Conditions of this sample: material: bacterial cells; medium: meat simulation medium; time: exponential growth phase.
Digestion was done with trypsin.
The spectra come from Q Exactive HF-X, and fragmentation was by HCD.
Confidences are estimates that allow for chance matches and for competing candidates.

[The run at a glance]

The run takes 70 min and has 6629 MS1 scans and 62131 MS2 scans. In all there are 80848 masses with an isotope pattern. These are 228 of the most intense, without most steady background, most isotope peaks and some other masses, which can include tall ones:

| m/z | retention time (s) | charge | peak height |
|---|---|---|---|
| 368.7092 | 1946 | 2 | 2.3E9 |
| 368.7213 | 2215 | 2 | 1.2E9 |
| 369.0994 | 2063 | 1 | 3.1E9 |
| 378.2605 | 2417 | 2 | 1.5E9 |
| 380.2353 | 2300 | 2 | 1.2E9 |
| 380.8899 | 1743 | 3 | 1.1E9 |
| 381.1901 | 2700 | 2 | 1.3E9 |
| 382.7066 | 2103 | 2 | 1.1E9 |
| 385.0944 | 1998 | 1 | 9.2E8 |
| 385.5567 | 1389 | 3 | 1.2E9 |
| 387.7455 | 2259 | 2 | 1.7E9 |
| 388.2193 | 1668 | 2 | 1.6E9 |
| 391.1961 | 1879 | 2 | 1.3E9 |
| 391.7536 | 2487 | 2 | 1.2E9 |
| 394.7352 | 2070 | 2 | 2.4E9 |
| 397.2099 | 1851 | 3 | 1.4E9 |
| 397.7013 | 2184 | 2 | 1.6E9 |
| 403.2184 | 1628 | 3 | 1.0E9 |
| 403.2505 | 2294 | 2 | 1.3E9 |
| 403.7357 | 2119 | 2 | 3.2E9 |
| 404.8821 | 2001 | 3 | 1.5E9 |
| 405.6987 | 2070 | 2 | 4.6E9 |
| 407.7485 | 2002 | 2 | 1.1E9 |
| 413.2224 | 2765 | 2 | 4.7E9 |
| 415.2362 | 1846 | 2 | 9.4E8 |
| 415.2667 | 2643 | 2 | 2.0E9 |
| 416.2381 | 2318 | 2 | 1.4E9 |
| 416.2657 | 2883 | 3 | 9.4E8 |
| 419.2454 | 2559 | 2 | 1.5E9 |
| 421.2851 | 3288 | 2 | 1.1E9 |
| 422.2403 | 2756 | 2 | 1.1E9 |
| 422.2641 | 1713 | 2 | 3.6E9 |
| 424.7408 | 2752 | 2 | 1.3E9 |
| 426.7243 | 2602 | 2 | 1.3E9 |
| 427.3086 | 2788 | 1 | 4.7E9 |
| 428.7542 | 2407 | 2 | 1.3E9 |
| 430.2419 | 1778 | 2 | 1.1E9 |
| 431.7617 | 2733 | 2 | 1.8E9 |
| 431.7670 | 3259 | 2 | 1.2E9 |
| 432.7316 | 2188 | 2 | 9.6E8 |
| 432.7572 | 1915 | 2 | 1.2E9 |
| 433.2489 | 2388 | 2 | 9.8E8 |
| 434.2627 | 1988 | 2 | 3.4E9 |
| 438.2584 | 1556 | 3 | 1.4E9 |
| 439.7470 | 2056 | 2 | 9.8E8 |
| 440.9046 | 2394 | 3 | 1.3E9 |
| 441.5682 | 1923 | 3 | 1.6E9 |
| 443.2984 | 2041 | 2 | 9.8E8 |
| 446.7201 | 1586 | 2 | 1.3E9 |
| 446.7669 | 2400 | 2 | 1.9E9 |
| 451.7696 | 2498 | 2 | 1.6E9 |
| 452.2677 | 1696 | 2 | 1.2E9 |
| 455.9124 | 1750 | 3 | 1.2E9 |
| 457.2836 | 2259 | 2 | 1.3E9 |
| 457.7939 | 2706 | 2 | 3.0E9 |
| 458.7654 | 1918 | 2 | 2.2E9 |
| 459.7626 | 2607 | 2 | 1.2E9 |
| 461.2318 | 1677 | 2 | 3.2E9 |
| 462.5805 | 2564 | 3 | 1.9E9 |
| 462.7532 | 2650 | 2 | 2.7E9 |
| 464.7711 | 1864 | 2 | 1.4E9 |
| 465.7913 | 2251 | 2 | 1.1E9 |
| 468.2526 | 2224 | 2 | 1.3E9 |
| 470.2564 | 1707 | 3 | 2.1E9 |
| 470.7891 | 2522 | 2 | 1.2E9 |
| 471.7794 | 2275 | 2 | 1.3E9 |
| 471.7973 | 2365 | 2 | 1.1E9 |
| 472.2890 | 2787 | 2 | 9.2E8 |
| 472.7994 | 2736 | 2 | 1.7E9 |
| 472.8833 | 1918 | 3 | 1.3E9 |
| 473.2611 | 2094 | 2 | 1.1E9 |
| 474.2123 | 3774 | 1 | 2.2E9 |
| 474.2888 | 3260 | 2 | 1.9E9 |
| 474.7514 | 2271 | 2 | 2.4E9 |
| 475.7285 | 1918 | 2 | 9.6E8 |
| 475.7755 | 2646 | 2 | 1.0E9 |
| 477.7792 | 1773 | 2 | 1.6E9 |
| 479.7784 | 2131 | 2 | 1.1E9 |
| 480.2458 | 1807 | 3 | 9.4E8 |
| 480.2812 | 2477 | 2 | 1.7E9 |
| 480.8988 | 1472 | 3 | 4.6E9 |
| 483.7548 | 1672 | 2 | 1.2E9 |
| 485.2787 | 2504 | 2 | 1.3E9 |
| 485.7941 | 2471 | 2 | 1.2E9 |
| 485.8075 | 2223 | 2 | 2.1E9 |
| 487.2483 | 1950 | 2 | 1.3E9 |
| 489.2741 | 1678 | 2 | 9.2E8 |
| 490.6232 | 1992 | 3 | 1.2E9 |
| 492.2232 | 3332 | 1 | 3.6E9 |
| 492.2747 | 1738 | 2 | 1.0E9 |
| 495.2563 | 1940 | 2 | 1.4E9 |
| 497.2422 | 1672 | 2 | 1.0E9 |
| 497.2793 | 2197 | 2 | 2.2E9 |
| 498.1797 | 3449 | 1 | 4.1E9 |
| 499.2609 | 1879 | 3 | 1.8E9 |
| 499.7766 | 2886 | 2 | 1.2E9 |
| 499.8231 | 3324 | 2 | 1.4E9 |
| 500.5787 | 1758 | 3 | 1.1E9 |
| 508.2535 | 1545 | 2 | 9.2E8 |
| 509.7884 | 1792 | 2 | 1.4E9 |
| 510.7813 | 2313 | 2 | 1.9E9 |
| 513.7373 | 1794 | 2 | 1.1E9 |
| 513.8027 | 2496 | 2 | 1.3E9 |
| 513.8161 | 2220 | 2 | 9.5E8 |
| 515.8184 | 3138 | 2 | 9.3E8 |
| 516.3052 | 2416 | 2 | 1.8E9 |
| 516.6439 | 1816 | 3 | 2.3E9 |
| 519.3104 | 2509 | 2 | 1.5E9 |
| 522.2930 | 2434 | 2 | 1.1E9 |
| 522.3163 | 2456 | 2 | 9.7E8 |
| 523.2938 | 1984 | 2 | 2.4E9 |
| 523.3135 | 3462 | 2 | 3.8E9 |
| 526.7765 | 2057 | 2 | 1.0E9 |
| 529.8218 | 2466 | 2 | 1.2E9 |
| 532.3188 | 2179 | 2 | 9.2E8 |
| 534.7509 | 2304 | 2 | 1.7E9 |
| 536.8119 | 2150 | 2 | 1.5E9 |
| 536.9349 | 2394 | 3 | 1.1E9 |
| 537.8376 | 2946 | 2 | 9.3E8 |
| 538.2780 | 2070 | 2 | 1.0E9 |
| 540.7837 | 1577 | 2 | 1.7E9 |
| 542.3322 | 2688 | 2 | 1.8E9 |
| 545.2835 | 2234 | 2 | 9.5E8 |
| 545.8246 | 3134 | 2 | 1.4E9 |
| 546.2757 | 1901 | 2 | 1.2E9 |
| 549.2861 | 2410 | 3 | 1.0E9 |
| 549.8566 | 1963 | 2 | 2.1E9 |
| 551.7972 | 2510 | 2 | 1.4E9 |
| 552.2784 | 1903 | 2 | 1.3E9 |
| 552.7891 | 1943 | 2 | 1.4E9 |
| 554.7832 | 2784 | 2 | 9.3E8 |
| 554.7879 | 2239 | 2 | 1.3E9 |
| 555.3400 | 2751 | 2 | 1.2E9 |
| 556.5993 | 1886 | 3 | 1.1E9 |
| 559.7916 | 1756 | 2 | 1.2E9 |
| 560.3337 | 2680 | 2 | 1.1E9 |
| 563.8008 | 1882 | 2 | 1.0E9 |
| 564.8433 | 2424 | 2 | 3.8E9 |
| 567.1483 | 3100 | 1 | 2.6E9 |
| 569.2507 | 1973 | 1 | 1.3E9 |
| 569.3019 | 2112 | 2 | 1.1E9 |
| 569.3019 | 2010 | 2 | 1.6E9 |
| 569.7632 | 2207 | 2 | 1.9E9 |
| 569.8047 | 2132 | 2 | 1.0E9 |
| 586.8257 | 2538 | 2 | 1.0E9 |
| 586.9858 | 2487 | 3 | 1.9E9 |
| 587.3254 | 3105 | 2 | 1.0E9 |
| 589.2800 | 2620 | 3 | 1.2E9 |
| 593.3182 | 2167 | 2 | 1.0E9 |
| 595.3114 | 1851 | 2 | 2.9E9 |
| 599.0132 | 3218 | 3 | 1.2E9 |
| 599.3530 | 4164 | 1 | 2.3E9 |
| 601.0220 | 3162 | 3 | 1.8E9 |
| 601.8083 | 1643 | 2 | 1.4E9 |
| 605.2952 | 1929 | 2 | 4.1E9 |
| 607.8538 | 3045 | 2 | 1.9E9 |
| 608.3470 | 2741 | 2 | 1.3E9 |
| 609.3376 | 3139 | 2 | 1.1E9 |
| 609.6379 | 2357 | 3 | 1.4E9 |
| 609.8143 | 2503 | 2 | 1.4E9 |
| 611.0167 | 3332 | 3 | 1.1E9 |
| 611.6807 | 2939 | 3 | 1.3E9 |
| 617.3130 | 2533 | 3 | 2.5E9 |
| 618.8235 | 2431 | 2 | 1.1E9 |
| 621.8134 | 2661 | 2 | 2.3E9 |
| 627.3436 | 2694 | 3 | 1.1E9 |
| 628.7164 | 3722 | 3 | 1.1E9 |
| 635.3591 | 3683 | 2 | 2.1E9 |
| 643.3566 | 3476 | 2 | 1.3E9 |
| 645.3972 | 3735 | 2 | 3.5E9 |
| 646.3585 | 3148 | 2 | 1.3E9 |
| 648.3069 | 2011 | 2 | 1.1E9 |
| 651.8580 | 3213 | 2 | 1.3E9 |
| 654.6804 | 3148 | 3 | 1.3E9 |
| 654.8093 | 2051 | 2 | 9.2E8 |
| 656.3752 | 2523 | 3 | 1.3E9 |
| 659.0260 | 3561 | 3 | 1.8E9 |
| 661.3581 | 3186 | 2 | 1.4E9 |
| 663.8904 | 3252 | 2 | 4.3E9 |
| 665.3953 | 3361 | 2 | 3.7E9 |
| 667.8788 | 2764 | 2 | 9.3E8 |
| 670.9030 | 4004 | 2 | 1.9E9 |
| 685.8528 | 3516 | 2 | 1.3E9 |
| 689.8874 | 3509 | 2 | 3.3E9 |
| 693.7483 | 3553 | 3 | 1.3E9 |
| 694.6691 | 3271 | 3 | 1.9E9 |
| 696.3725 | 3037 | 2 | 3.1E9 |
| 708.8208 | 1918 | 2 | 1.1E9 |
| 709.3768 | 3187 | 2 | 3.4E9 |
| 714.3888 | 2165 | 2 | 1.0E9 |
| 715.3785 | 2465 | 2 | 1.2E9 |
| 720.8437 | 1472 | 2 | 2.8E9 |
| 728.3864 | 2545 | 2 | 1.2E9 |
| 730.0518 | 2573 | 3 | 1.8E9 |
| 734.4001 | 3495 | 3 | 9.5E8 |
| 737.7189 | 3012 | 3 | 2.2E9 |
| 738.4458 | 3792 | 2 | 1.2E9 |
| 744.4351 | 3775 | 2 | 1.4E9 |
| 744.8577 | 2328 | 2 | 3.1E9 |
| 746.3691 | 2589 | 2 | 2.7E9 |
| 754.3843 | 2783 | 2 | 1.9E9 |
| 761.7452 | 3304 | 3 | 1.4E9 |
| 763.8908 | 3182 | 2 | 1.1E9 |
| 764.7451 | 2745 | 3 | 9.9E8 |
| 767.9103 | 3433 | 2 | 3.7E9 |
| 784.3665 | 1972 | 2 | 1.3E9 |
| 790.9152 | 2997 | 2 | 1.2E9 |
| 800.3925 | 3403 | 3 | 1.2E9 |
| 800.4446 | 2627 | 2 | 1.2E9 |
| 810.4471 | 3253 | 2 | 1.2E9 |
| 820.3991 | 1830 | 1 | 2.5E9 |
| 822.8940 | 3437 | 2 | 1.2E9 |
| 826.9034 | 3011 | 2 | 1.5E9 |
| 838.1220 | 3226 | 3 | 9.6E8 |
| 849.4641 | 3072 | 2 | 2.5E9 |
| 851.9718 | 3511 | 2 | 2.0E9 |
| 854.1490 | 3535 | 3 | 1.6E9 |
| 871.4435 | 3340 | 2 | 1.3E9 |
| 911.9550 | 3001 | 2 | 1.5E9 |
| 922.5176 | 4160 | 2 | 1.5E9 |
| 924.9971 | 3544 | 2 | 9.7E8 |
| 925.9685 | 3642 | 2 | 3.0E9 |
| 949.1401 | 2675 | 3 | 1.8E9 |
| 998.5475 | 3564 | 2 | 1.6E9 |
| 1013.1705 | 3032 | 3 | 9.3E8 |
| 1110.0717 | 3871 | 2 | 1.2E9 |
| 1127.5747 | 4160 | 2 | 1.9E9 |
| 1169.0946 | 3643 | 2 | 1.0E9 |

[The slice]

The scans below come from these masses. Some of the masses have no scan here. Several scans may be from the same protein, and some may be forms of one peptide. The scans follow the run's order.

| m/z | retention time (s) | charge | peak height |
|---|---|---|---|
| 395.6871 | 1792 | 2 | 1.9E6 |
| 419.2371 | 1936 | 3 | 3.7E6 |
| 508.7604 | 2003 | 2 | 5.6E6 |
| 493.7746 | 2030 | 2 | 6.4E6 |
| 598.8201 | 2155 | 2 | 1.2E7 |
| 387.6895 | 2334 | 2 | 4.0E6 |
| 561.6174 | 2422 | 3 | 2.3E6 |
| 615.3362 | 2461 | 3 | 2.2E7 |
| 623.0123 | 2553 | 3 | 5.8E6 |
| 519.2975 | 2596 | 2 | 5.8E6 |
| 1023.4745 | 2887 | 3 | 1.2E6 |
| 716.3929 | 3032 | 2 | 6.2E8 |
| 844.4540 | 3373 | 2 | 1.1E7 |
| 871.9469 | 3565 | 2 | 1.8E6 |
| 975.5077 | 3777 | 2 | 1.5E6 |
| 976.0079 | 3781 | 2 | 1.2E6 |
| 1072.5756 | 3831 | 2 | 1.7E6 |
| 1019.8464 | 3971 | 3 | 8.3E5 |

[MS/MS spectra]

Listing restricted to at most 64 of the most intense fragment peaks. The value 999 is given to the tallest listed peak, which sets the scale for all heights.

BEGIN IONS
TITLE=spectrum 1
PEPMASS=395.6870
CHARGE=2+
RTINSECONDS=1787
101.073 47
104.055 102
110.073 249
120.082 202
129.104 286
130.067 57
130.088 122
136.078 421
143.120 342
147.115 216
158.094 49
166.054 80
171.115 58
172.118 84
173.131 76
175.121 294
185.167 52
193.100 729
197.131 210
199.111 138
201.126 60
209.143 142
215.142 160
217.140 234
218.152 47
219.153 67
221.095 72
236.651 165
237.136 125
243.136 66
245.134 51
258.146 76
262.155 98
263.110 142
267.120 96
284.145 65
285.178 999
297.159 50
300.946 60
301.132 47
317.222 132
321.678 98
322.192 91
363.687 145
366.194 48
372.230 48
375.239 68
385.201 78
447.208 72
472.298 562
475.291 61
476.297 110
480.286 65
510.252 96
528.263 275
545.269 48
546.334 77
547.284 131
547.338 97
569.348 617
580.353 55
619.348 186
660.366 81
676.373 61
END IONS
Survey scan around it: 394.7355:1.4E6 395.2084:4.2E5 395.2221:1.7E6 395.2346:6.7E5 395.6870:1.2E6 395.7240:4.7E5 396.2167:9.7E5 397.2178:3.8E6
Peak assignments: 166.054 -> y1 +M(ox); 263.110 -> y2 +P; 237.136 -> b2 +HV; 528.263 -> b5 +FSG; 366.194 -> b3-H2O; 510.252 -> b5-H2O; 209.143 -> a2; 104.055 -> immonium M; 110.073 -> immonium H; 120.082 -> immonium F
First choice: HVFSGPM(ox)
Confidence: 90%
From: CDP-diacylglycerol--glycerol-3-phosphate 3-phosphatidyltransferase (pgsA, A0AAW9JSP7)

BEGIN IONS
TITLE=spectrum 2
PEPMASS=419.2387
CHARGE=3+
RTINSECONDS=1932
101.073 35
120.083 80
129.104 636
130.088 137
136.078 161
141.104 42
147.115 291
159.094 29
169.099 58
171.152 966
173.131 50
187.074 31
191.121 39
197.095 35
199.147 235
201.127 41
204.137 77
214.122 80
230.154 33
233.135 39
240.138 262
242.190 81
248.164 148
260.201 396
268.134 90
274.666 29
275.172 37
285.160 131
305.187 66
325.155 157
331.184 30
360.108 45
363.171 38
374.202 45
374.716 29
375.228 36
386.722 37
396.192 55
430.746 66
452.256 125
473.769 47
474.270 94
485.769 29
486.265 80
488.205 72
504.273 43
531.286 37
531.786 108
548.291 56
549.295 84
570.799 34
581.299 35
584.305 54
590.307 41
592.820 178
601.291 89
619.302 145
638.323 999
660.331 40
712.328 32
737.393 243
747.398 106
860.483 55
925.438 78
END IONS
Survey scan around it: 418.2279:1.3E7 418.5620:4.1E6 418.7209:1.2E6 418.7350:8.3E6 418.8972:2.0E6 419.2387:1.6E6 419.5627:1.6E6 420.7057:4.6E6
Peak assignments: 147.115 -> y1 +K; 260.201 -> y2 +L; 375.228 -> y3 +D; 504.273 -> y4 +E; 619.302 -> y5 +D; 747.398 -> y6 +K; 374.202 -> y6 2+; 860.483 -> y7 +I; 430.746 -> y7 2+; 268.134 -> b3 +AD(-h2o)V; 129.104 -> y1-H2O; 130.088 -> y1-NH3; 242.190 -> y2-H2O; 486.265 -> y4-H2O; 601.291 -> y5-H2O; 240.138 -> a3; 360.108 -> int. DED; 488.205 -> int. KDED
First choice: AD(-h2o)VKIKDEDLK
Confidence: 70%
Other candidates: other (prob. 30%)
From: Foldase protein PrsA (prsA, A0AAW8RA13), if the peptide is right

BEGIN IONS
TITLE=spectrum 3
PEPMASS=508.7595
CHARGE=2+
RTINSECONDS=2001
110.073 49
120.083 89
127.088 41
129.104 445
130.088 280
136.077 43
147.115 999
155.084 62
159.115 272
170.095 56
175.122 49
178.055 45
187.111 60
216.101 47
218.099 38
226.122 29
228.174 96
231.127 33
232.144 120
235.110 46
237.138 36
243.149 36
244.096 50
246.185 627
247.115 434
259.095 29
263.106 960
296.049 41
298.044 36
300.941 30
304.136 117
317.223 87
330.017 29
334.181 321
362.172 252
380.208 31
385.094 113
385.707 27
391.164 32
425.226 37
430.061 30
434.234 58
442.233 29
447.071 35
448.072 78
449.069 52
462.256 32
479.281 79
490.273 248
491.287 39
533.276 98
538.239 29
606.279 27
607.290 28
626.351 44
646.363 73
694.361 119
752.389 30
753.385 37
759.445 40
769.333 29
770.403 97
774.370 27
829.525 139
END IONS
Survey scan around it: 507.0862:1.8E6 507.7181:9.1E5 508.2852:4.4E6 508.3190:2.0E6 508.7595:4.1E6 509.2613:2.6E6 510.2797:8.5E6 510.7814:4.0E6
Peak assignments: 247.115 -> y2 +PM; 304.136 -> y3 +G; 391.164 -> y4 +S; 538.239 -> y5 +F; 774.370 -> y7 +HV; 243.149 -> b2 +NK; 380.208 -> b3 +H; 479.281 -> b4 +V; 626.351 -> b5 +F; 770.403 -> b7 +SG; 385.707 -> b7 2+; 434.234 -> b8 2+ +P; 226.122 -> b2-NH3; 462.256 -> b4-NH3; 752.389 -> b7-H2O; 753.385 -> b7-NH3; 425.226 -> b8-H2O 2+; 110.073 -> immonium H; 120.083 -> immonium F
First choice: NKHVFSGPM
Confidence: 99%
From: CDP-diacylglycerol--glycerol-3-phosphate 3-phosphatidyltransferase (pgsA, A0AAW9JSP7)

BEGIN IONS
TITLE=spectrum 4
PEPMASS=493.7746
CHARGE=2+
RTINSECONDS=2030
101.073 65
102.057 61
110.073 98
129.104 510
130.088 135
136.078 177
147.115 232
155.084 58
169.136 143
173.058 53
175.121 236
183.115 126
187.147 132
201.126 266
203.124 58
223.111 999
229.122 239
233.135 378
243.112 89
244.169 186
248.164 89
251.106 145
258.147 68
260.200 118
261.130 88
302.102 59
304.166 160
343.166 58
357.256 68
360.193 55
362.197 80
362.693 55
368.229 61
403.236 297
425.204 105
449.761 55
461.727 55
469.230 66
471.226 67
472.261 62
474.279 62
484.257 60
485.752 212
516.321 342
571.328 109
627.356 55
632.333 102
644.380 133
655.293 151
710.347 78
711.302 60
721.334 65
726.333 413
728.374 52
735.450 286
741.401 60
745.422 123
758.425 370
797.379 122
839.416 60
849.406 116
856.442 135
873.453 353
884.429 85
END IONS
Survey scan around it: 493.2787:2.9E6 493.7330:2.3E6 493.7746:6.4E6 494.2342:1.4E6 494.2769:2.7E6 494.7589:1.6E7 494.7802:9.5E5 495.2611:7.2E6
Peak assignments: 175.121 -> y1 +R; 304.166 -> y2 +E; 403.236 -> y3 +V; 516.321 -> y4 +L; 644.380 -> y5 +Q; 758.425 -> y6 +N; 873.453 -> y7 +D; 229.122 -> b2 +LD; 343.166 -> b3 +N; 471.226 -> b4 +Q; 627.356 -> y5-NH3; 741.401 -> y6-NH3; 201.126 -> a2; 101.073 -> immonium Q; 102.057 -> immonium E
First choice: LDNQLVER
Confidence: 99%
From: LacI family DNA-binding transcriptional regulator (RAK27_02510, A0AAW9K2I6)

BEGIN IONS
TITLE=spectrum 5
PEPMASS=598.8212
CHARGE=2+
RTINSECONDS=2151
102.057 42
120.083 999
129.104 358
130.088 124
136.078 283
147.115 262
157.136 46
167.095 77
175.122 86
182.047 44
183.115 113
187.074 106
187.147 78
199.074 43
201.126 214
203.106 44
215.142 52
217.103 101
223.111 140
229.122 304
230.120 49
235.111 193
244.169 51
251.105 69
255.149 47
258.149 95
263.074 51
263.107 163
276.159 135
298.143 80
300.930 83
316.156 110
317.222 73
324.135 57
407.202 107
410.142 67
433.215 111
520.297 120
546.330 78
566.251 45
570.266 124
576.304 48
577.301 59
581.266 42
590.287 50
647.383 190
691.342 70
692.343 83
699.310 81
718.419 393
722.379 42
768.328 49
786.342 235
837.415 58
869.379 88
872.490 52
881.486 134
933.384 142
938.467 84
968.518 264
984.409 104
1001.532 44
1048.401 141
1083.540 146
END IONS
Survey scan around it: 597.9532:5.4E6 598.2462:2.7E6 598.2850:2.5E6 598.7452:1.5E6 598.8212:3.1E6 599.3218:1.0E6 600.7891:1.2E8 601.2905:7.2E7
Peak assignments: 147.115 -> y1 +K; 317.222 -> y3 +GL; 546.330 -> y5 +TQ; 647.383 -> y6 +T; 718.419 -> y7 +A; 881.486 -> y8 +Y; 968.518 -> y9 +S; 1083.540 -> y10 +D; 229.122 -> b2 +LD; 316.156 -> b3 +S; 129.104 -> y1-H2O; 130.088 -> y1-NH3; 298.143 -> b3-H2O; 201.126 -> a2; 136.078 -> immonium Y
First choice: LDSYATTQGLK
Confidence: 99%
From: LacI family DNA-binding transcriptional regulator (RAK27_02510, A0AAW9K2I6)
Further peaks fit a co-eluting peptide: FDM(ox)SEYMEK/2 at m/z 598.25, with 263.107 -> b2; 276.159 -> y2; 407.202 -> y3; 410.142 -> b3; 570.266 -> y4; 699.310 -> y5; 786.342 -> y6; 933.384 -> y7

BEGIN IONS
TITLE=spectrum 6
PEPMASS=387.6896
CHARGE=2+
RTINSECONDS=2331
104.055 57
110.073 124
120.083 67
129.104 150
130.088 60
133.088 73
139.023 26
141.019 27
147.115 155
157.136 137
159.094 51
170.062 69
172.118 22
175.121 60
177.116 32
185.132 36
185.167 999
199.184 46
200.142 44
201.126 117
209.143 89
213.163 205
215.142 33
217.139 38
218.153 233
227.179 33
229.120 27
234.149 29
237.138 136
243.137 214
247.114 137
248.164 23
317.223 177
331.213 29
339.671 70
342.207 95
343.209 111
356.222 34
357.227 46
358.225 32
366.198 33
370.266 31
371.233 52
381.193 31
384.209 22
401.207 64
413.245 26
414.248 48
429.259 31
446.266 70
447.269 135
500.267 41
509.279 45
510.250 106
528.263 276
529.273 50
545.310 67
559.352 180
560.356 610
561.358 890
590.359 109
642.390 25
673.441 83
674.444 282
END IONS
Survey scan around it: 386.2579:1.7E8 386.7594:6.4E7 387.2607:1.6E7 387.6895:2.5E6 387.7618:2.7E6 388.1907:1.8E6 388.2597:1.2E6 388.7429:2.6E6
Against scan 1, the neutral mass is about 15.99 Da lighter. The peaks in common include scan 1's b2 and b5. Shifted by that mass: scan 1's y2 to 247.114.
Peak assignments: 247.114 -> y2 +PM; 237.138 -> b2 +HV; 384.209 -> b3 +F; 528.263 -> b5 +SG; 366.198 -> b3-H2O; 510.250 -> b5-H2O; 209.143 -> a2; 104.055 -> immonium M; 110.073 -> immonium H; 120.083 -> immonium F
First choice: HVFSGPM
Confidence: 55%
Other candidates: other (prob. 45%)
From: CDP-diacylglycerol--glycerol-3-phosphate 3-phosphatidyltransferase (pgsA, A0AAW9JSP7), if the peptide is right

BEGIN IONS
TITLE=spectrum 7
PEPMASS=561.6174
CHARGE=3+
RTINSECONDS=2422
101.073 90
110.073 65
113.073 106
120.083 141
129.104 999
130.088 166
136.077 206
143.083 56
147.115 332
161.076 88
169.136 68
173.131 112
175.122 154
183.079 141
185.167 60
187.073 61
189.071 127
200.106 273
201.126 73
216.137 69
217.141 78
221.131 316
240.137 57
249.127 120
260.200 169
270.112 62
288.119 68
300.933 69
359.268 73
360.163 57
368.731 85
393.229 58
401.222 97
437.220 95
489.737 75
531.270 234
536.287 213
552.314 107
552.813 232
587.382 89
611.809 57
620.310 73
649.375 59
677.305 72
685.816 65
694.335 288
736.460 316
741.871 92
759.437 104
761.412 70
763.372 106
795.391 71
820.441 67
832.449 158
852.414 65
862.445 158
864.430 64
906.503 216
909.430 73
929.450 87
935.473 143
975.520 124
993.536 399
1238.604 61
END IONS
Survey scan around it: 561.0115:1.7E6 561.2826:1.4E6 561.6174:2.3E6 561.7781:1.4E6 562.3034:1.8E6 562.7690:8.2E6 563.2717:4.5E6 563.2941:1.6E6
Peak assignments: nothing assigned
First choice: no reliable match

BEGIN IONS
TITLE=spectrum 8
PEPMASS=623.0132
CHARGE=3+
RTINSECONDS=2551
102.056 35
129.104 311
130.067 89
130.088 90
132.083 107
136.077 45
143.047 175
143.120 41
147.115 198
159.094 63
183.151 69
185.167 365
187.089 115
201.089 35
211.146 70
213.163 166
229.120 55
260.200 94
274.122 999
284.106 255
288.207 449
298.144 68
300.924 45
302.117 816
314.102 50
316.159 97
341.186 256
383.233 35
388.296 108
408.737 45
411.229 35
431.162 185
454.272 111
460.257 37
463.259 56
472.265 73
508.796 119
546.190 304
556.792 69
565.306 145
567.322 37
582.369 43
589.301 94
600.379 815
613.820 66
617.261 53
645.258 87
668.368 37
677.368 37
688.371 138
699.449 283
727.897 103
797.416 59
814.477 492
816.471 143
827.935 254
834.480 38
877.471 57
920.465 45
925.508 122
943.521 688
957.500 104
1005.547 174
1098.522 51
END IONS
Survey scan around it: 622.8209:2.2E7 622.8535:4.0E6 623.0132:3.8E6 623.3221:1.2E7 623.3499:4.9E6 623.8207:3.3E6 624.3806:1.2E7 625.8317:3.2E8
Peak assignments: 147.115 -> y1 +K; 260.200 -> y2 +L; 1005.547 -> y9; 567.322 -> y10 2+ +K; 677.368 -> y12 2+ +GY; 727.897 -> y13 2+ +T; 827.935 -> y15 2+ +AE; 877.471 -> y16 2+ +V; 213.163 -> b2 +IV; 129.104 -> y1-H2O; 130.088 -> y1-NH3; 668.368 -> y12-H2O 2+; 185.167 -> a2; 102.056 -> immonium E; 136.077 -> immonium Y
First choice: IVAETGYKPNTFAQSLK
Confidence: 99%
From: LacI family DNA-binding transcriptional regulator (RAK27_02510, A0AAW9K2I6)
Further peaks fit a co-eluting peptide: DWEDVPDKIK/2 at m/z 622.82, with 302.117 -> b2; 388.296 -> y3; 431.162 -> b3; 546.190 -> b4; 600.379 -> y5; 645.258 -> b5; 699.449 -> y6; 814.477 -> y7; 943.521 -> y8; 1098.522 -> b9

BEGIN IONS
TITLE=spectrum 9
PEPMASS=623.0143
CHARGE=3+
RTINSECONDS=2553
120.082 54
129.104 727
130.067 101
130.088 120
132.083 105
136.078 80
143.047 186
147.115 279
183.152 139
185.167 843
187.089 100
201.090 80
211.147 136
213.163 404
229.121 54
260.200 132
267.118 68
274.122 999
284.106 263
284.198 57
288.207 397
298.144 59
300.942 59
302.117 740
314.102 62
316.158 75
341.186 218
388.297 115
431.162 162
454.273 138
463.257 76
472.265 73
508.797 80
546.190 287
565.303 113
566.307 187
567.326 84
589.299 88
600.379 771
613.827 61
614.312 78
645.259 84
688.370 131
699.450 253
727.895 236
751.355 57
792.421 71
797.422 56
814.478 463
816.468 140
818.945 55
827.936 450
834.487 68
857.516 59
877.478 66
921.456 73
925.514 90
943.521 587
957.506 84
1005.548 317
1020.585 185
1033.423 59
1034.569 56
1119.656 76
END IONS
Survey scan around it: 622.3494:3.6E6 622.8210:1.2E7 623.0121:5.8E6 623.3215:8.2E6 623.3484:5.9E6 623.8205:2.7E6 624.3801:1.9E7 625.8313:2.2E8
Same precursor as scan 8 and at about the same time. The peaks in common include that scan's b2, y1, y2, y9, y10 2+, y13 2+, y15 2+ and y16 2+.
Peak assignments: 147.115 -> y1 +K; 260.200 -> y2 +L; 1005.548 -> y9; 567.326 -> y10 2+ +K; 727.895 -> y13 2+ +TGY; 792.421 -> y14 2+ +E; 827.936 -> y15 2+ +A; 877.478 -> y16 2+ +V; 213.163 -> b2 +IV; 284.198 -> b3 +A; 129.104 -> y1-H2O; 130.088 -> y1-NH3; 185.167 -> a2; 120.082 -> immonium F; 136.078 -> immonium Y
First choice: IVAETGYKPNTFAQSLK
Confidence: 90%
From: LacI family DNA-binding transcriptional regulator (RAK27_02510, A0AAW9K2I6)
Further peaks fit a co-eluting peptide: DWEDVPDKIK/2 at m/z 622.82, with 302.117 -> b2; 388.297 -> y3; 431.162 -> b3; 546.190 -> b4; 600.379 -> y5; 645.259 -> b5; 699.450 -> y6; 814.478 -> y7; 943.521 -> y8

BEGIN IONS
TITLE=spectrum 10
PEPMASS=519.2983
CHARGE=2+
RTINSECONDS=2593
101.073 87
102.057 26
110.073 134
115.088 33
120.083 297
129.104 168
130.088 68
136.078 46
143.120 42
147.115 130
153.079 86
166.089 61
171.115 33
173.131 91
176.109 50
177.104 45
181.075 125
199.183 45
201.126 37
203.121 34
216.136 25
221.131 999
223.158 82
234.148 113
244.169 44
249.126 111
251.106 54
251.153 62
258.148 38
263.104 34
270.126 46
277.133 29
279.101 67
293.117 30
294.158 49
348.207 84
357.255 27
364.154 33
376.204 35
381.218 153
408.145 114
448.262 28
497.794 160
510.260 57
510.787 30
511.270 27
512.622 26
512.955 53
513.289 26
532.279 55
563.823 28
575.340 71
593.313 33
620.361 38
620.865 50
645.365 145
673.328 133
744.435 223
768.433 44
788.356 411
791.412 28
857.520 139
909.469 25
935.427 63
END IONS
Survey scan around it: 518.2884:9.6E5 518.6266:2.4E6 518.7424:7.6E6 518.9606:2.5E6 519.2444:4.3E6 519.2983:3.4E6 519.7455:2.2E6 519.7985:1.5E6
Peak assignments: nothing assigned
First choice: not identified

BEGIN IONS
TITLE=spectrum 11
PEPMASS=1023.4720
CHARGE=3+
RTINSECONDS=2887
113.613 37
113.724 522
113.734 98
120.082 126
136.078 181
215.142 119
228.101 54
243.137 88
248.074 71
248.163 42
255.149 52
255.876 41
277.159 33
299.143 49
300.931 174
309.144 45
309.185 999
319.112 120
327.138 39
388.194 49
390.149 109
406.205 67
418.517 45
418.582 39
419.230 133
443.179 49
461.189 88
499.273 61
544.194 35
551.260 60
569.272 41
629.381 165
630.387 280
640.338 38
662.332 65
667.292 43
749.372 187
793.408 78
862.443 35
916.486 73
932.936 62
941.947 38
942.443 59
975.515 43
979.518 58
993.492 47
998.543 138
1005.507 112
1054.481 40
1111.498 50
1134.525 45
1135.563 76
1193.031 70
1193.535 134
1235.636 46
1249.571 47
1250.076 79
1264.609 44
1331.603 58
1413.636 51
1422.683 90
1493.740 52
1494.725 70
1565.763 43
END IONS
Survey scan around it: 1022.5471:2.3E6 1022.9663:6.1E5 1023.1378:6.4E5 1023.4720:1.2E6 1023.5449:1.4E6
Peak assignments: nothing assigned
First choice: no reliable match

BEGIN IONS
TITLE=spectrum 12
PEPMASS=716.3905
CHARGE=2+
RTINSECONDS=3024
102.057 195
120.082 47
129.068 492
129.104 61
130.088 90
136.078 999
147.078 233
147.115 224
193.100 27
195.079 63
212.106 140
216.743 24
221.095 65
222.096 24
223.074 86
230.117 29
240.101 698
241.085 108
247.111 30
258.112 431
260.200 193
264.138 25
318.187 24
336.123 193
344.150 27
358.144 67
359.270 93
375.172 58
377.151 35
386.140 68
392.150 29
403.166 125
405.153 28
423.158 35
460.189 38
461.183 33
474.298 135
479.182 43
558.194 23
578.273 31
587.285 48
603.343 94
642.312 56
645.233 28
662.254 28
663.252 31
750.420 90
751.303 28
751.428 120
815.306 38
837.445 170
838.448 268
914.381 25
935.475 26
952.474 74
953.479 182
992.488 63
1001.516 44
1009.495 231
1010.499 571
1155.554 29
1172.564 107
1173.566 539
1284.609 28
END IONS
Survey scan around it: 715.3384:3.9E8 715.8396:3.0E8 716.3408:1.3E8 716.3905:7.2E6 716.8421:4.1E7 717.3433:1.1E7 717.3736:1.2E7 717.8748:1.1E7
Peak assignments: nothing assigned
First choice: not identified

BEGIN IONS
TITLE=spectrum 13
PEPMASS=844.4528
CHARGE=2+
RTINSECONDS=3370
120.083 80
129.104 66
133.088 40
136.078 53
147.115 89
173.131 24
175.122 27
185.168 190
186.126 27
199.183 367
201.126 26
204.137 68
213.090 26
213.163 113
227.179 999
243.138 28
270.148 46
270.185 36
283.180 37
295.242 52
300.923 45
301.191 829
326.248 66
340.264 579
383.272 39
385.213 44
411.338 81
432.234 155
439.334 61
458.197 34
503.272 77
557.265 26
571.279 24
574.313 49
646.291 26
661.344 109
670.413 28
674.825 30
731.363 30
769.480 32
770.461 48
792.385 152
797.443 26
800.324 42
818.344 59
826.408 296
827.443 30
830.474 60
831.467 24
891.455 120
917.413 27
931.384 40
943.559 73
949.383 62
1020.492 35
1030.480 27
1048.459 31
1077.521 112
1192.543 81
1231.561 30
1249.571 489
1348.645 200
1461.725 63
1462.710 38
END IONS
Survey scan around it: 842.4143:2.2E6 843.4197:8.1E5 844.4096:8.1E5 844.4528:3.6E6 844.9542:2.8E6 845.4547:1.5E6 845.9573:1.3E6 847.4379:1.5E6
Peak assignments: 147.115 -> y1 +K; 204.137 -> y2 +G; 301.191 -> y3 +P; 432.234 -> y4 +M; 503.272 -> y5 +A; 574.313 -> y6 +A; 661.344 -> y7 +S; 792.385 -> y8 +M; 891.455 -> y9 +V; 1020.492 -> y10 +E; 1077.521 -> y11 +G; 1192.543 -> y12 +D; 1249.571 -> y13 +G; 1348.645 -> y14 +V; 674.825 -> y14 2+; 1461.725 -> y15 +L; 731.363 -> y15 2+; 227.179 -> b2 +LL; 340.264 -> b3 +L; 439.334 -> b4 +V; 797.443 -> b8; 129.104 -> y1-H2O; 186.126 -> y2-H2O; 283.180 -> y3-H2O; 1231.561 -> y13-H2O; 199.183 -> a2; 411.338 -> a4; 185.168 -> int. LV-CO; 213.163 -> int. LV; 270.185 -> int. LVG; 326.248 -> int. LLV; 383.272 -> int. LLVG; 385.213 -> int. LVGD
First choice: LLLVGDGEVMSAAMPGK
Confidence: 99%
From: CDP-diacylglycerol--glycerol-3-phosphate 3-phosphatidyltransferase (pgsA, A0AAW9JSP7)

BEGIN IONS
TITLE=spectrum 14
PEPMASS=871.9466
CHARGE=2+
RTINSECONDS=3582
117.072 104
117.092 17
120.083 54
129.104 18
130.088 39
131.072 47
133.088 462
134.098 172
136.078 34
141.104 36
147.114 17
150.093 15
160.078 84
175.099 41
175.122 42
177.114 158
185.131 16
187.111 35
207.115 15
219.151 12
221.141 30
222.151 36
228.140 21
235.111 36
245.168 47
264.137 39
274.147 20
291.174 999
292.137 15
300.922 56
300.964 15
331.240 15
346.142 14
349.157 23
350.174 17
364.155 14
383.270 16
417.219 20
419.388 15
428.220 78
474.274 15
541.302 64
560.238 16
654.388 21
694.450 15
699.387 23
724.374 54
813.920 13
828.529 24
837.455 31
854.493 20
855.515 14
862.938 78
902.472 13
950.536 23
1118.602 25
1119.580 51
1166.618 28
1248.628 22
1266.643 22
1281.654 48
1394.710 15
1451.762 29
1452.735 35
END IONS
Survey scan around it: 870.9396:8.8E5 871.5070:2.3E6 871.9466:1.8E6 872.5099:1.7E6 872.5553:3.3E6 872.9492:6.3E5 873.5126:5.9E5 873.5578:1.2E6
Peak assignments: 175.122 -> y1 +R; 474.274 -> y4 +ALD; 724.374 -> y6 +SY; 837.455 -> y7 +I; 950.536 -> y8 +L; 1166.618 -> y10 +SE; 1281.654 -> y11 +D; 1394.710 -> y12 +I; 1451.762 -> y13 +G; 292.137 -> b2 +QY; 349.157 -> b3 +G; 560.238 -> b5-NH3; 264.137 -> a2; 862.938 -> prec-H2O 2+; 136.078 -> immonium Y
First choice: QYGIDSELISYALDR
Confidence: 90%
From: Magnesium transporter CorA family protein (RAK27_12255, A0AAW9K849)

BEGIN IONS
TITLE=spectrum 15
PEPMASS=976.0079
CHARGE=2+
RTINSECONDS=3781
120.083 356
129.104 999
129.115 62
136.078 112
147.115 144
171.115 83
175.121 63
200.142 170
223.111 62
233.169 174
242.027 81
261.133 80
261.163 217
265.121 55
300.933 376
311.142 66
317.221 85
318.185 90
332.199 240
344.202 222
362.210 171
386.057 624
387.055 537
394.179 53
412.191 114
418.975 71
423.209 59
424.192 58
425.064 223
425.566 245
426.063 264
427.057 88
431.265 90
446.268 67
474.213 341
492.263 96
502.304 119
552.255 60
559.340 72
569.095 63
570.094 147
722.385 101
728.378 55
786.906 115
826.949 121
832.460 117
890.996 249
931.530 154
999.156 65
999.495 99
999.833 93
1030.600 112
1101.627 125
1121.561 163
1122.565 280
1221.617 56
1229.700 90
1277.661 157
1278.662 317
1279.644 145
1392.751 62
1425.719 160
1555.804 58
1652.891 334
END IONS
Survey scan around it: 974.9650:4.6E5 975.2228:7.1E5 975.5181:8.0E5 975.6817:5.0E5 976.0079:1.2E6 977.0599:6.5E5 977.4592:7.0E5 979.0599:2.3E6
Peak assignments: 147.115 -> y1 +K; 332.199 -> y3 +GQ; 431.265 -> y4 +V; 502.304 -> y5 +A; 1121.561 -> y10; 1277.661 -> y12 +GV; 261.163 -> b2 +IF; 362.210 -> b3 +T; 129.104 -> y1-H2O; 344.202 -> b3-H2O; 233.169 -> a2; 394.179 -> int. FTY-H2O; 412.191 -> int. FTY; 120.083 -> immonium F; 136.078 -> immonium Y; 1122.565 -> y10 13C; 1278.662 -> y12 13C
First choice: IFTYFGVFEDDIAVGQK picked at isotope +2
Confidence: 99%
From: LacI family DNA-binding transcriptional regulator (RAK27_02510, A0AAW9K2I6)

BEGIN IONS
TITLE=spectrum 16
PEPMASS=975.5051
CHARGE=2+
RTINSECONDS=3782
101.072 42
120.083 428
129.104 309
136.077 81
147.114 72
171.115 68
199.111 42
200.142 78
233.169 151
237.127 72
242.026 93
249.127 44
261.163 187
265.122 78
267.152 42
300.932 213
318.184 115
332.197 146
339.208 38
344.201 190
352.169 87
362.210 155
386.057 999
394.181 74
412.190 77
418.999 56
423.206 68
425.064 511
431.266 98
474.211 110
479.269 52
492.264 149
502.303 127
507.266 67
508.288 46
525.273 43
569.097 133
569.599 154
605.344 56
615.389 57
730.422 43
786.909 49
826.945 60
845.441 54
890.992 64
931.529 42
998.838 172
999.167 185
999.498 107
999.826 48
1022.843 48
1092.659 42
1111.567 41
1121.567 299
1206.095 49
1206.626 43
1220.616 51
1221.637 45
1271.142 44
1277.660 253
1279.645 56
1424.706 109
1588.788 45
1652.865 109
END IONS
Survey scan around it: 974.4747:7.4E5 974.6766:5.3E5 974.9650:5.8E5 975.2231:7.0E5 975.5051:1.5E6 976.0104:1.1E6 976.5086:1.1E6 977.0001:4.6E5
Peak assignments: 147.114 -> y1 +K; 332.197 -> y3 +GQ; 431.266 -> y4 +V; 502.303 -> y5 +A; 615.389 -> y6 +I; 730.422 -> y7 +D; 845.441 -> y8 +D; 1121.567 -> y10 +FE; 1220.616 -> y11 +V; 1277.660 -> y12 +G; 1424.706 -> y13 +F; 261.163 -> b2 +IF; 362.210 -> b3 +T; 525.273 -> b4 +Y; 129.104 -> y1-H2O; 344.201 -> b3-H2O; 507.266 -> b4-H2O; 233.169 -> a2; 394.181 -> int. FTY-H2O; 412.190 -> int. FTY; 101.072 -> immonium Q; 120.083 -> immonium F; 136.077 -> immonium Y
First choice: IFTYFGVFEDDIAVGQK picked at isotope +1
Confidence: 99%
From: LacI family DNA-binding transcriptional regulator (RAK27_02510, A0AAW9K2I6)

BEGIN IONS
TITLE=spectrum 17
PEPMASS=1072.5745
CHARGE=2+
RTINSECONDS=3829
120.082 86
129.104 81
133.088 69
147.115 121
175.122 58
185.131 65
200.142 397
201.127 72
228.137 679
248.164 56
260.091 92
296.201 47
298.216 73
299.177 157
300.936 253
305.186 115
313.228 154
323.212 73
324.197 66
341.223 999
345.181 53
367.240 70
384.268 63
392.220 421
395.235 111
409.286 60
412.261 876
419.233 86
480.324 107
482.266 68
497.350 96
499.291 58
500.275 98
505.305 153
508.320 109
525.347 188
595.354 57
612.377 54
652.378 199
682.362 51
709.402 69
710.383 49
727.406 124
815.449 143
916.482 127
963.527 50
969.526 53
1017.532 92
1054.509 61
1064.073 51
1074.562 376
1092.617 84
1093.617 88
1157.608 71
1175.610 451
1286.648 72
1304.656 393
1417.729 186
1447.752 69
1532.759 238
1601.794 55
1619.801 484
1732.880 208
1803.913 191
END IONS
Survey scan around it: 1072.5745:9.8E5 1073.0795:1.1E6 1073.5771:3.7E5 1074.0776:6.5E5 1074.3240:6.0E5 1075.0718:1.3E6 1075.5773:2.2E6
Peak assignments: 147.115 -> y1 +K; 248.164 -> y2 +T; 305.186 -> y3 +G; 392.220 -> y4 +S; 505.305 -> y5 +I; 652.378 -> y6 +F; 815.449 -> y7 +Y; 916.482 -> y8 +T; 1017.532 -> y9 +T; 1074.562 -> y10 +G; 1175.610 -> y11 +T; 1304.656 -> y12 +E; 1417.729 -> y13 +L; 1532.759 -> y14 +D; 1619.801 -> y15 +S; 1732.880 -> y16 +L; 1803.913 -> y17 +A; 228.137 -> b2 +NL; 341.223 -> b3 +L; 412.261 -> b4 +A; 525.347 -> b5 +L; 612.377 -> b6 +S; 727.406 -> b7 +D; 969.526 -> b9 +LE; 129.104 -> y1-H2O; 1157.608 -> y11-H2O; 1286.648 -> y12-H2O; 1601.794 -> y15-H2O; 323.212 -> b3-H2O; 324.197 -> b3-NH3; 395.235 -> b4-NH3; 508.320 -> b5-NH3; 595.354 -> b6-NH3; 709.402 -> b7-H2O; 710.383 -> b7-NH3; 200.142 -> a2; 313.228 -> a3; 384.268 -> a4; 497.350 -> a5; 185.131 -> int. LA; 201.127 -> int. LS; 298.216 -> int. LLA; 120.082 -> immonium F
First choice: NLLALSDLETGTTYFISGTK
Confidence: 99%
From: Magnesium transporter CorA family protein (RAK27_12255, A0AAW9K849)

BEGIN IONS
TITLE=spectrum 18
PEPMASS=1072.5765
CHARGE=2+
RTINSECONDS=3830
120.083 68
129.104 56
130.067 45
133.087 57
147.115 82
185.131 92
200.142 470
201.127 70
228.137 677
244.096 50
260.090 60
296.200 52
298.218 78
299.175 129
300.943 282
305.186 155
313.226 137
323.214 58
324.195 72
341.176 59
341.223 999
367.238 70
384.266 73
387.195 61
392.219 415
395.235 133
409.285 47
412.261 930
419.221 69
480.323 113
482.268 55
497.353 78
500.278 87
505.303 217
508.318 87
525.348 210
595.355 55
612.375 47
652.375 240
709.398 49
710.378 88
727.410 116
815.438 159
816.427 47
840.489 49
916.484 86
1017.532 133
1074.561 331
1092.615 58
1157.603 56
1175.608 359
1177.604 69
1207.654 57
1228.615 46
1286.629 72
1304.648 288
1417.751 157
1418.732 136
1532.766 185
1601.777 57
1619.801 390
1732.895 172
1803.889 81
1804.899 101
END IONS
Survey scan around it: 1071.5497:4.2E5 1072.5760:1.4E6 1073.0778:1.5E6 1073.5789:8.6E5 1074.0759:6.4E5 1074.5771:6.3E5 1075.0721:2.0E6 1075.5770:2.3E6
The same precursor as scan 17 and at about the same time. Shared peaks include that scan's y9, y10, y11, y12, y13, y14, y15 and y16.
Peak assignments: 147.115 -> y1 +K; 305.186 -> y3 +GT; 392.219 -> y4 +S; 505.303 -> y5 +I; 652.375 -> y6 +F; 815.438 -> y7 +Y; 916.484 -> y8 +T; 1017.532 -> y9 +T; 1074.561 -> y10 +G; 1175.608 -> y11 +T; 1304.648 -> y12 +E; 1417.751 -> y13 +L; 1532.766 -> y14 +D; 1619.801 -> y15 +S; 1732.895 -> y16 +L; 228.137 -> b2 +NL; 341.223 -> b3 +L; 412.261 -> b4 +A; 525.348 -> b5 +L; 612.375 -> b6 +S; 727.410 -> b7 +D; 840.489 -> b8 +L; 129.104 -> y1-H2O; 1157.603 -> y11-H2O; 1286.629 -> y12-H2O; 1601.777 -> y15-H2O; 323.214 -> b3-H2O; 324.195 -> b3-NH3; 395.235 -> b4-NH3; 508.318 -> b5-NH3; 595.355 -> b6-NH3; 709.398 -> b7-H2O; 710.378 -> b7-NH3; 200.142 -> a2; 313.226 -> a3; 384.266 -> a4; 497.353 -> a5; 185.131 -> int. LA; 201.127 -> int. LS; 298.218 -> int. LLA; 387.195 -> int. ALSD; 120.083 -> immonium F
First choice: NLLALSDLETGTTYFISGTK
Confidence: 99%
From: Magnesium transporter CorA family protein (RAK27_12255, A0AAW9K849)

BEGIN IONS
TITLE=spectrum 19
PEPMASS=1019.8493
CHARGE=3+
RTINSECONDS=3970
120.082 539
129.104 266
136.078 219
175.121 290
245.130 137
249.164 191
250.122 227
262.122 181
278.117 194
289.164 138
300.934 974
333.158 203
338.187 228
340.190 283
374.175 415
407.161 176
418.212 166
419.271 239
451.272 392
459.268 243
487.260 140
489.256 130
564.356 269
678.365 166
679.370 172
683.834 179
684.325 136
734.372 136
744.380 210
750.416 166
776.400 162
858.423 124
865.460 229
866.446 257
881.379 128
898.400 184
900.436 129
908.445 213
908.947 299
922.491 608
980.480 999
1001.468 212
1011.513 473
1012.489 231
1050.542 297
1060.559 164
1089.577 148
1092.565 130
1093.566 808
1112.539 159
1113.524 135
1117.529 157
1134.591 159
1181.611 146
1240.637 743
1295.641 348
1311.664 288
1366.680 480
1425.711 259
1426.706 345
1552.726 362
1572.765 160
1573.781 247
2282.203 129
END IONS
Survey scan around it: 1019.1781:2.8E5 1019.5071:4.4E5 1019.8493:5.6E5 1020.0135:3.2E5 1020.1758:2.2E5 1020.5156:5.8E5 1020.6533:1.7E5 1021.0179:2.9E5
Peak assignments: nothing assigned
First choice: unidentified

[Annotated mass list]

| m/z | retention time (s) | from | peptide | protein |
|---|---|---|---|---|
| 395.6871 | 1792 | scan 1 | HVFSGPM(ox) | pgsA |
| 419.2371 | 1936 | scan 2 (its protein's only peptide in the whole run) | AD(-h2o)VKIKDEDLK (uncertain) | prsA, if the peptide is right (rests on one peptide) |
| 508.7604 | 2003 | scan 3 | NKHVFSGPM | pgsA |
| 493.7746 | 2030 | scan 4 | LDNQLVER | LacI family DNA-binding transcriptional regulator (A0AAW9K2I6) |
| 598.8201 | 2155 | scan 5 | LDSYATTQGLK | LacI family DNA-binding transcriptional regulator (A0AAW9K2I6) |
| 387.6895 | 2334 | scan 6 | HVFSGPM (uncertain) | pgsA, if the peptide is right |
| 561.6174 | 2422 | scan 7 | unknown | - |
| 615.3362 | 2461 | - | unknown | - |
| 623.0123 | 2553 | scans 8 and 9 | IVAETGYKPNTFAQSLK | LacI family DNA-binding transcriptional regulator (A0AAW9K2I6) |
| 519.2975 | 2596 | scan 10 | unknown | - |
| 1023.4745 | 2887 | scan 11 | unknown | - |
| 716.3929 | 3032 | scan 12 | unknown | - |
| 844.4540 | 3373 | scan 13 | LLLVGDGEVMSAAMPGK | pgsA |
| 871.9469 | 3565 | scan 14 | QYGIDSELISYALDR | Magnesium transporter CorA family protein (A0AAW9K849) |
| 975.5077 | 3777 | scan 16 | IFTYFGVFEDDIAVGQK picked at isotope +1 | LacI family DNA-binding transcriptional regulator (A0AAW9K2I6) |
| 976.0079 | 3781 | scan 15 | IFTYFGVFEDDIAVGQK picked at isotope +2 | LacI family DNA-binding transcriptional regulator (A0AAW9K2I6) |
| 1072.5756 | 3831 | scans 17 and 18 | NLLALSDLETGTTYFISGTK | Magnesium transporter CorA family protein (A0AAW9K849) |
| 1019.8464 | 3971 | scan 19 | unknown | - |

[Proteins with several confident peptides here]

- Scans 1, 3 and 13: 3 peptides of CDP-diacylglycerol--glycerol-3-phosphate 3-phosphatidyltransferase (pgsA, A0AAW9JSP7). These scans cover residues 118-134 and 184-192 of its 192 residues. Scan 6 may belong here too.
- Scans 4, 5, 8, 9, 15 and 16: 4 peptides of LacI family DNA-binding transcriptional regulator (RAK27_02510, A0AAW9K2I6). These scans cover residues 38-54, 68-78, 175-191 and 311-318 of its 325 residues.
- Scans 14, 17 and 18: 2 peptides of Magnesium transporter CorA family protein (RAK27_12255, A0AAW9K849). These scans cover residues 31-45 and 158-177 of its 301 residues.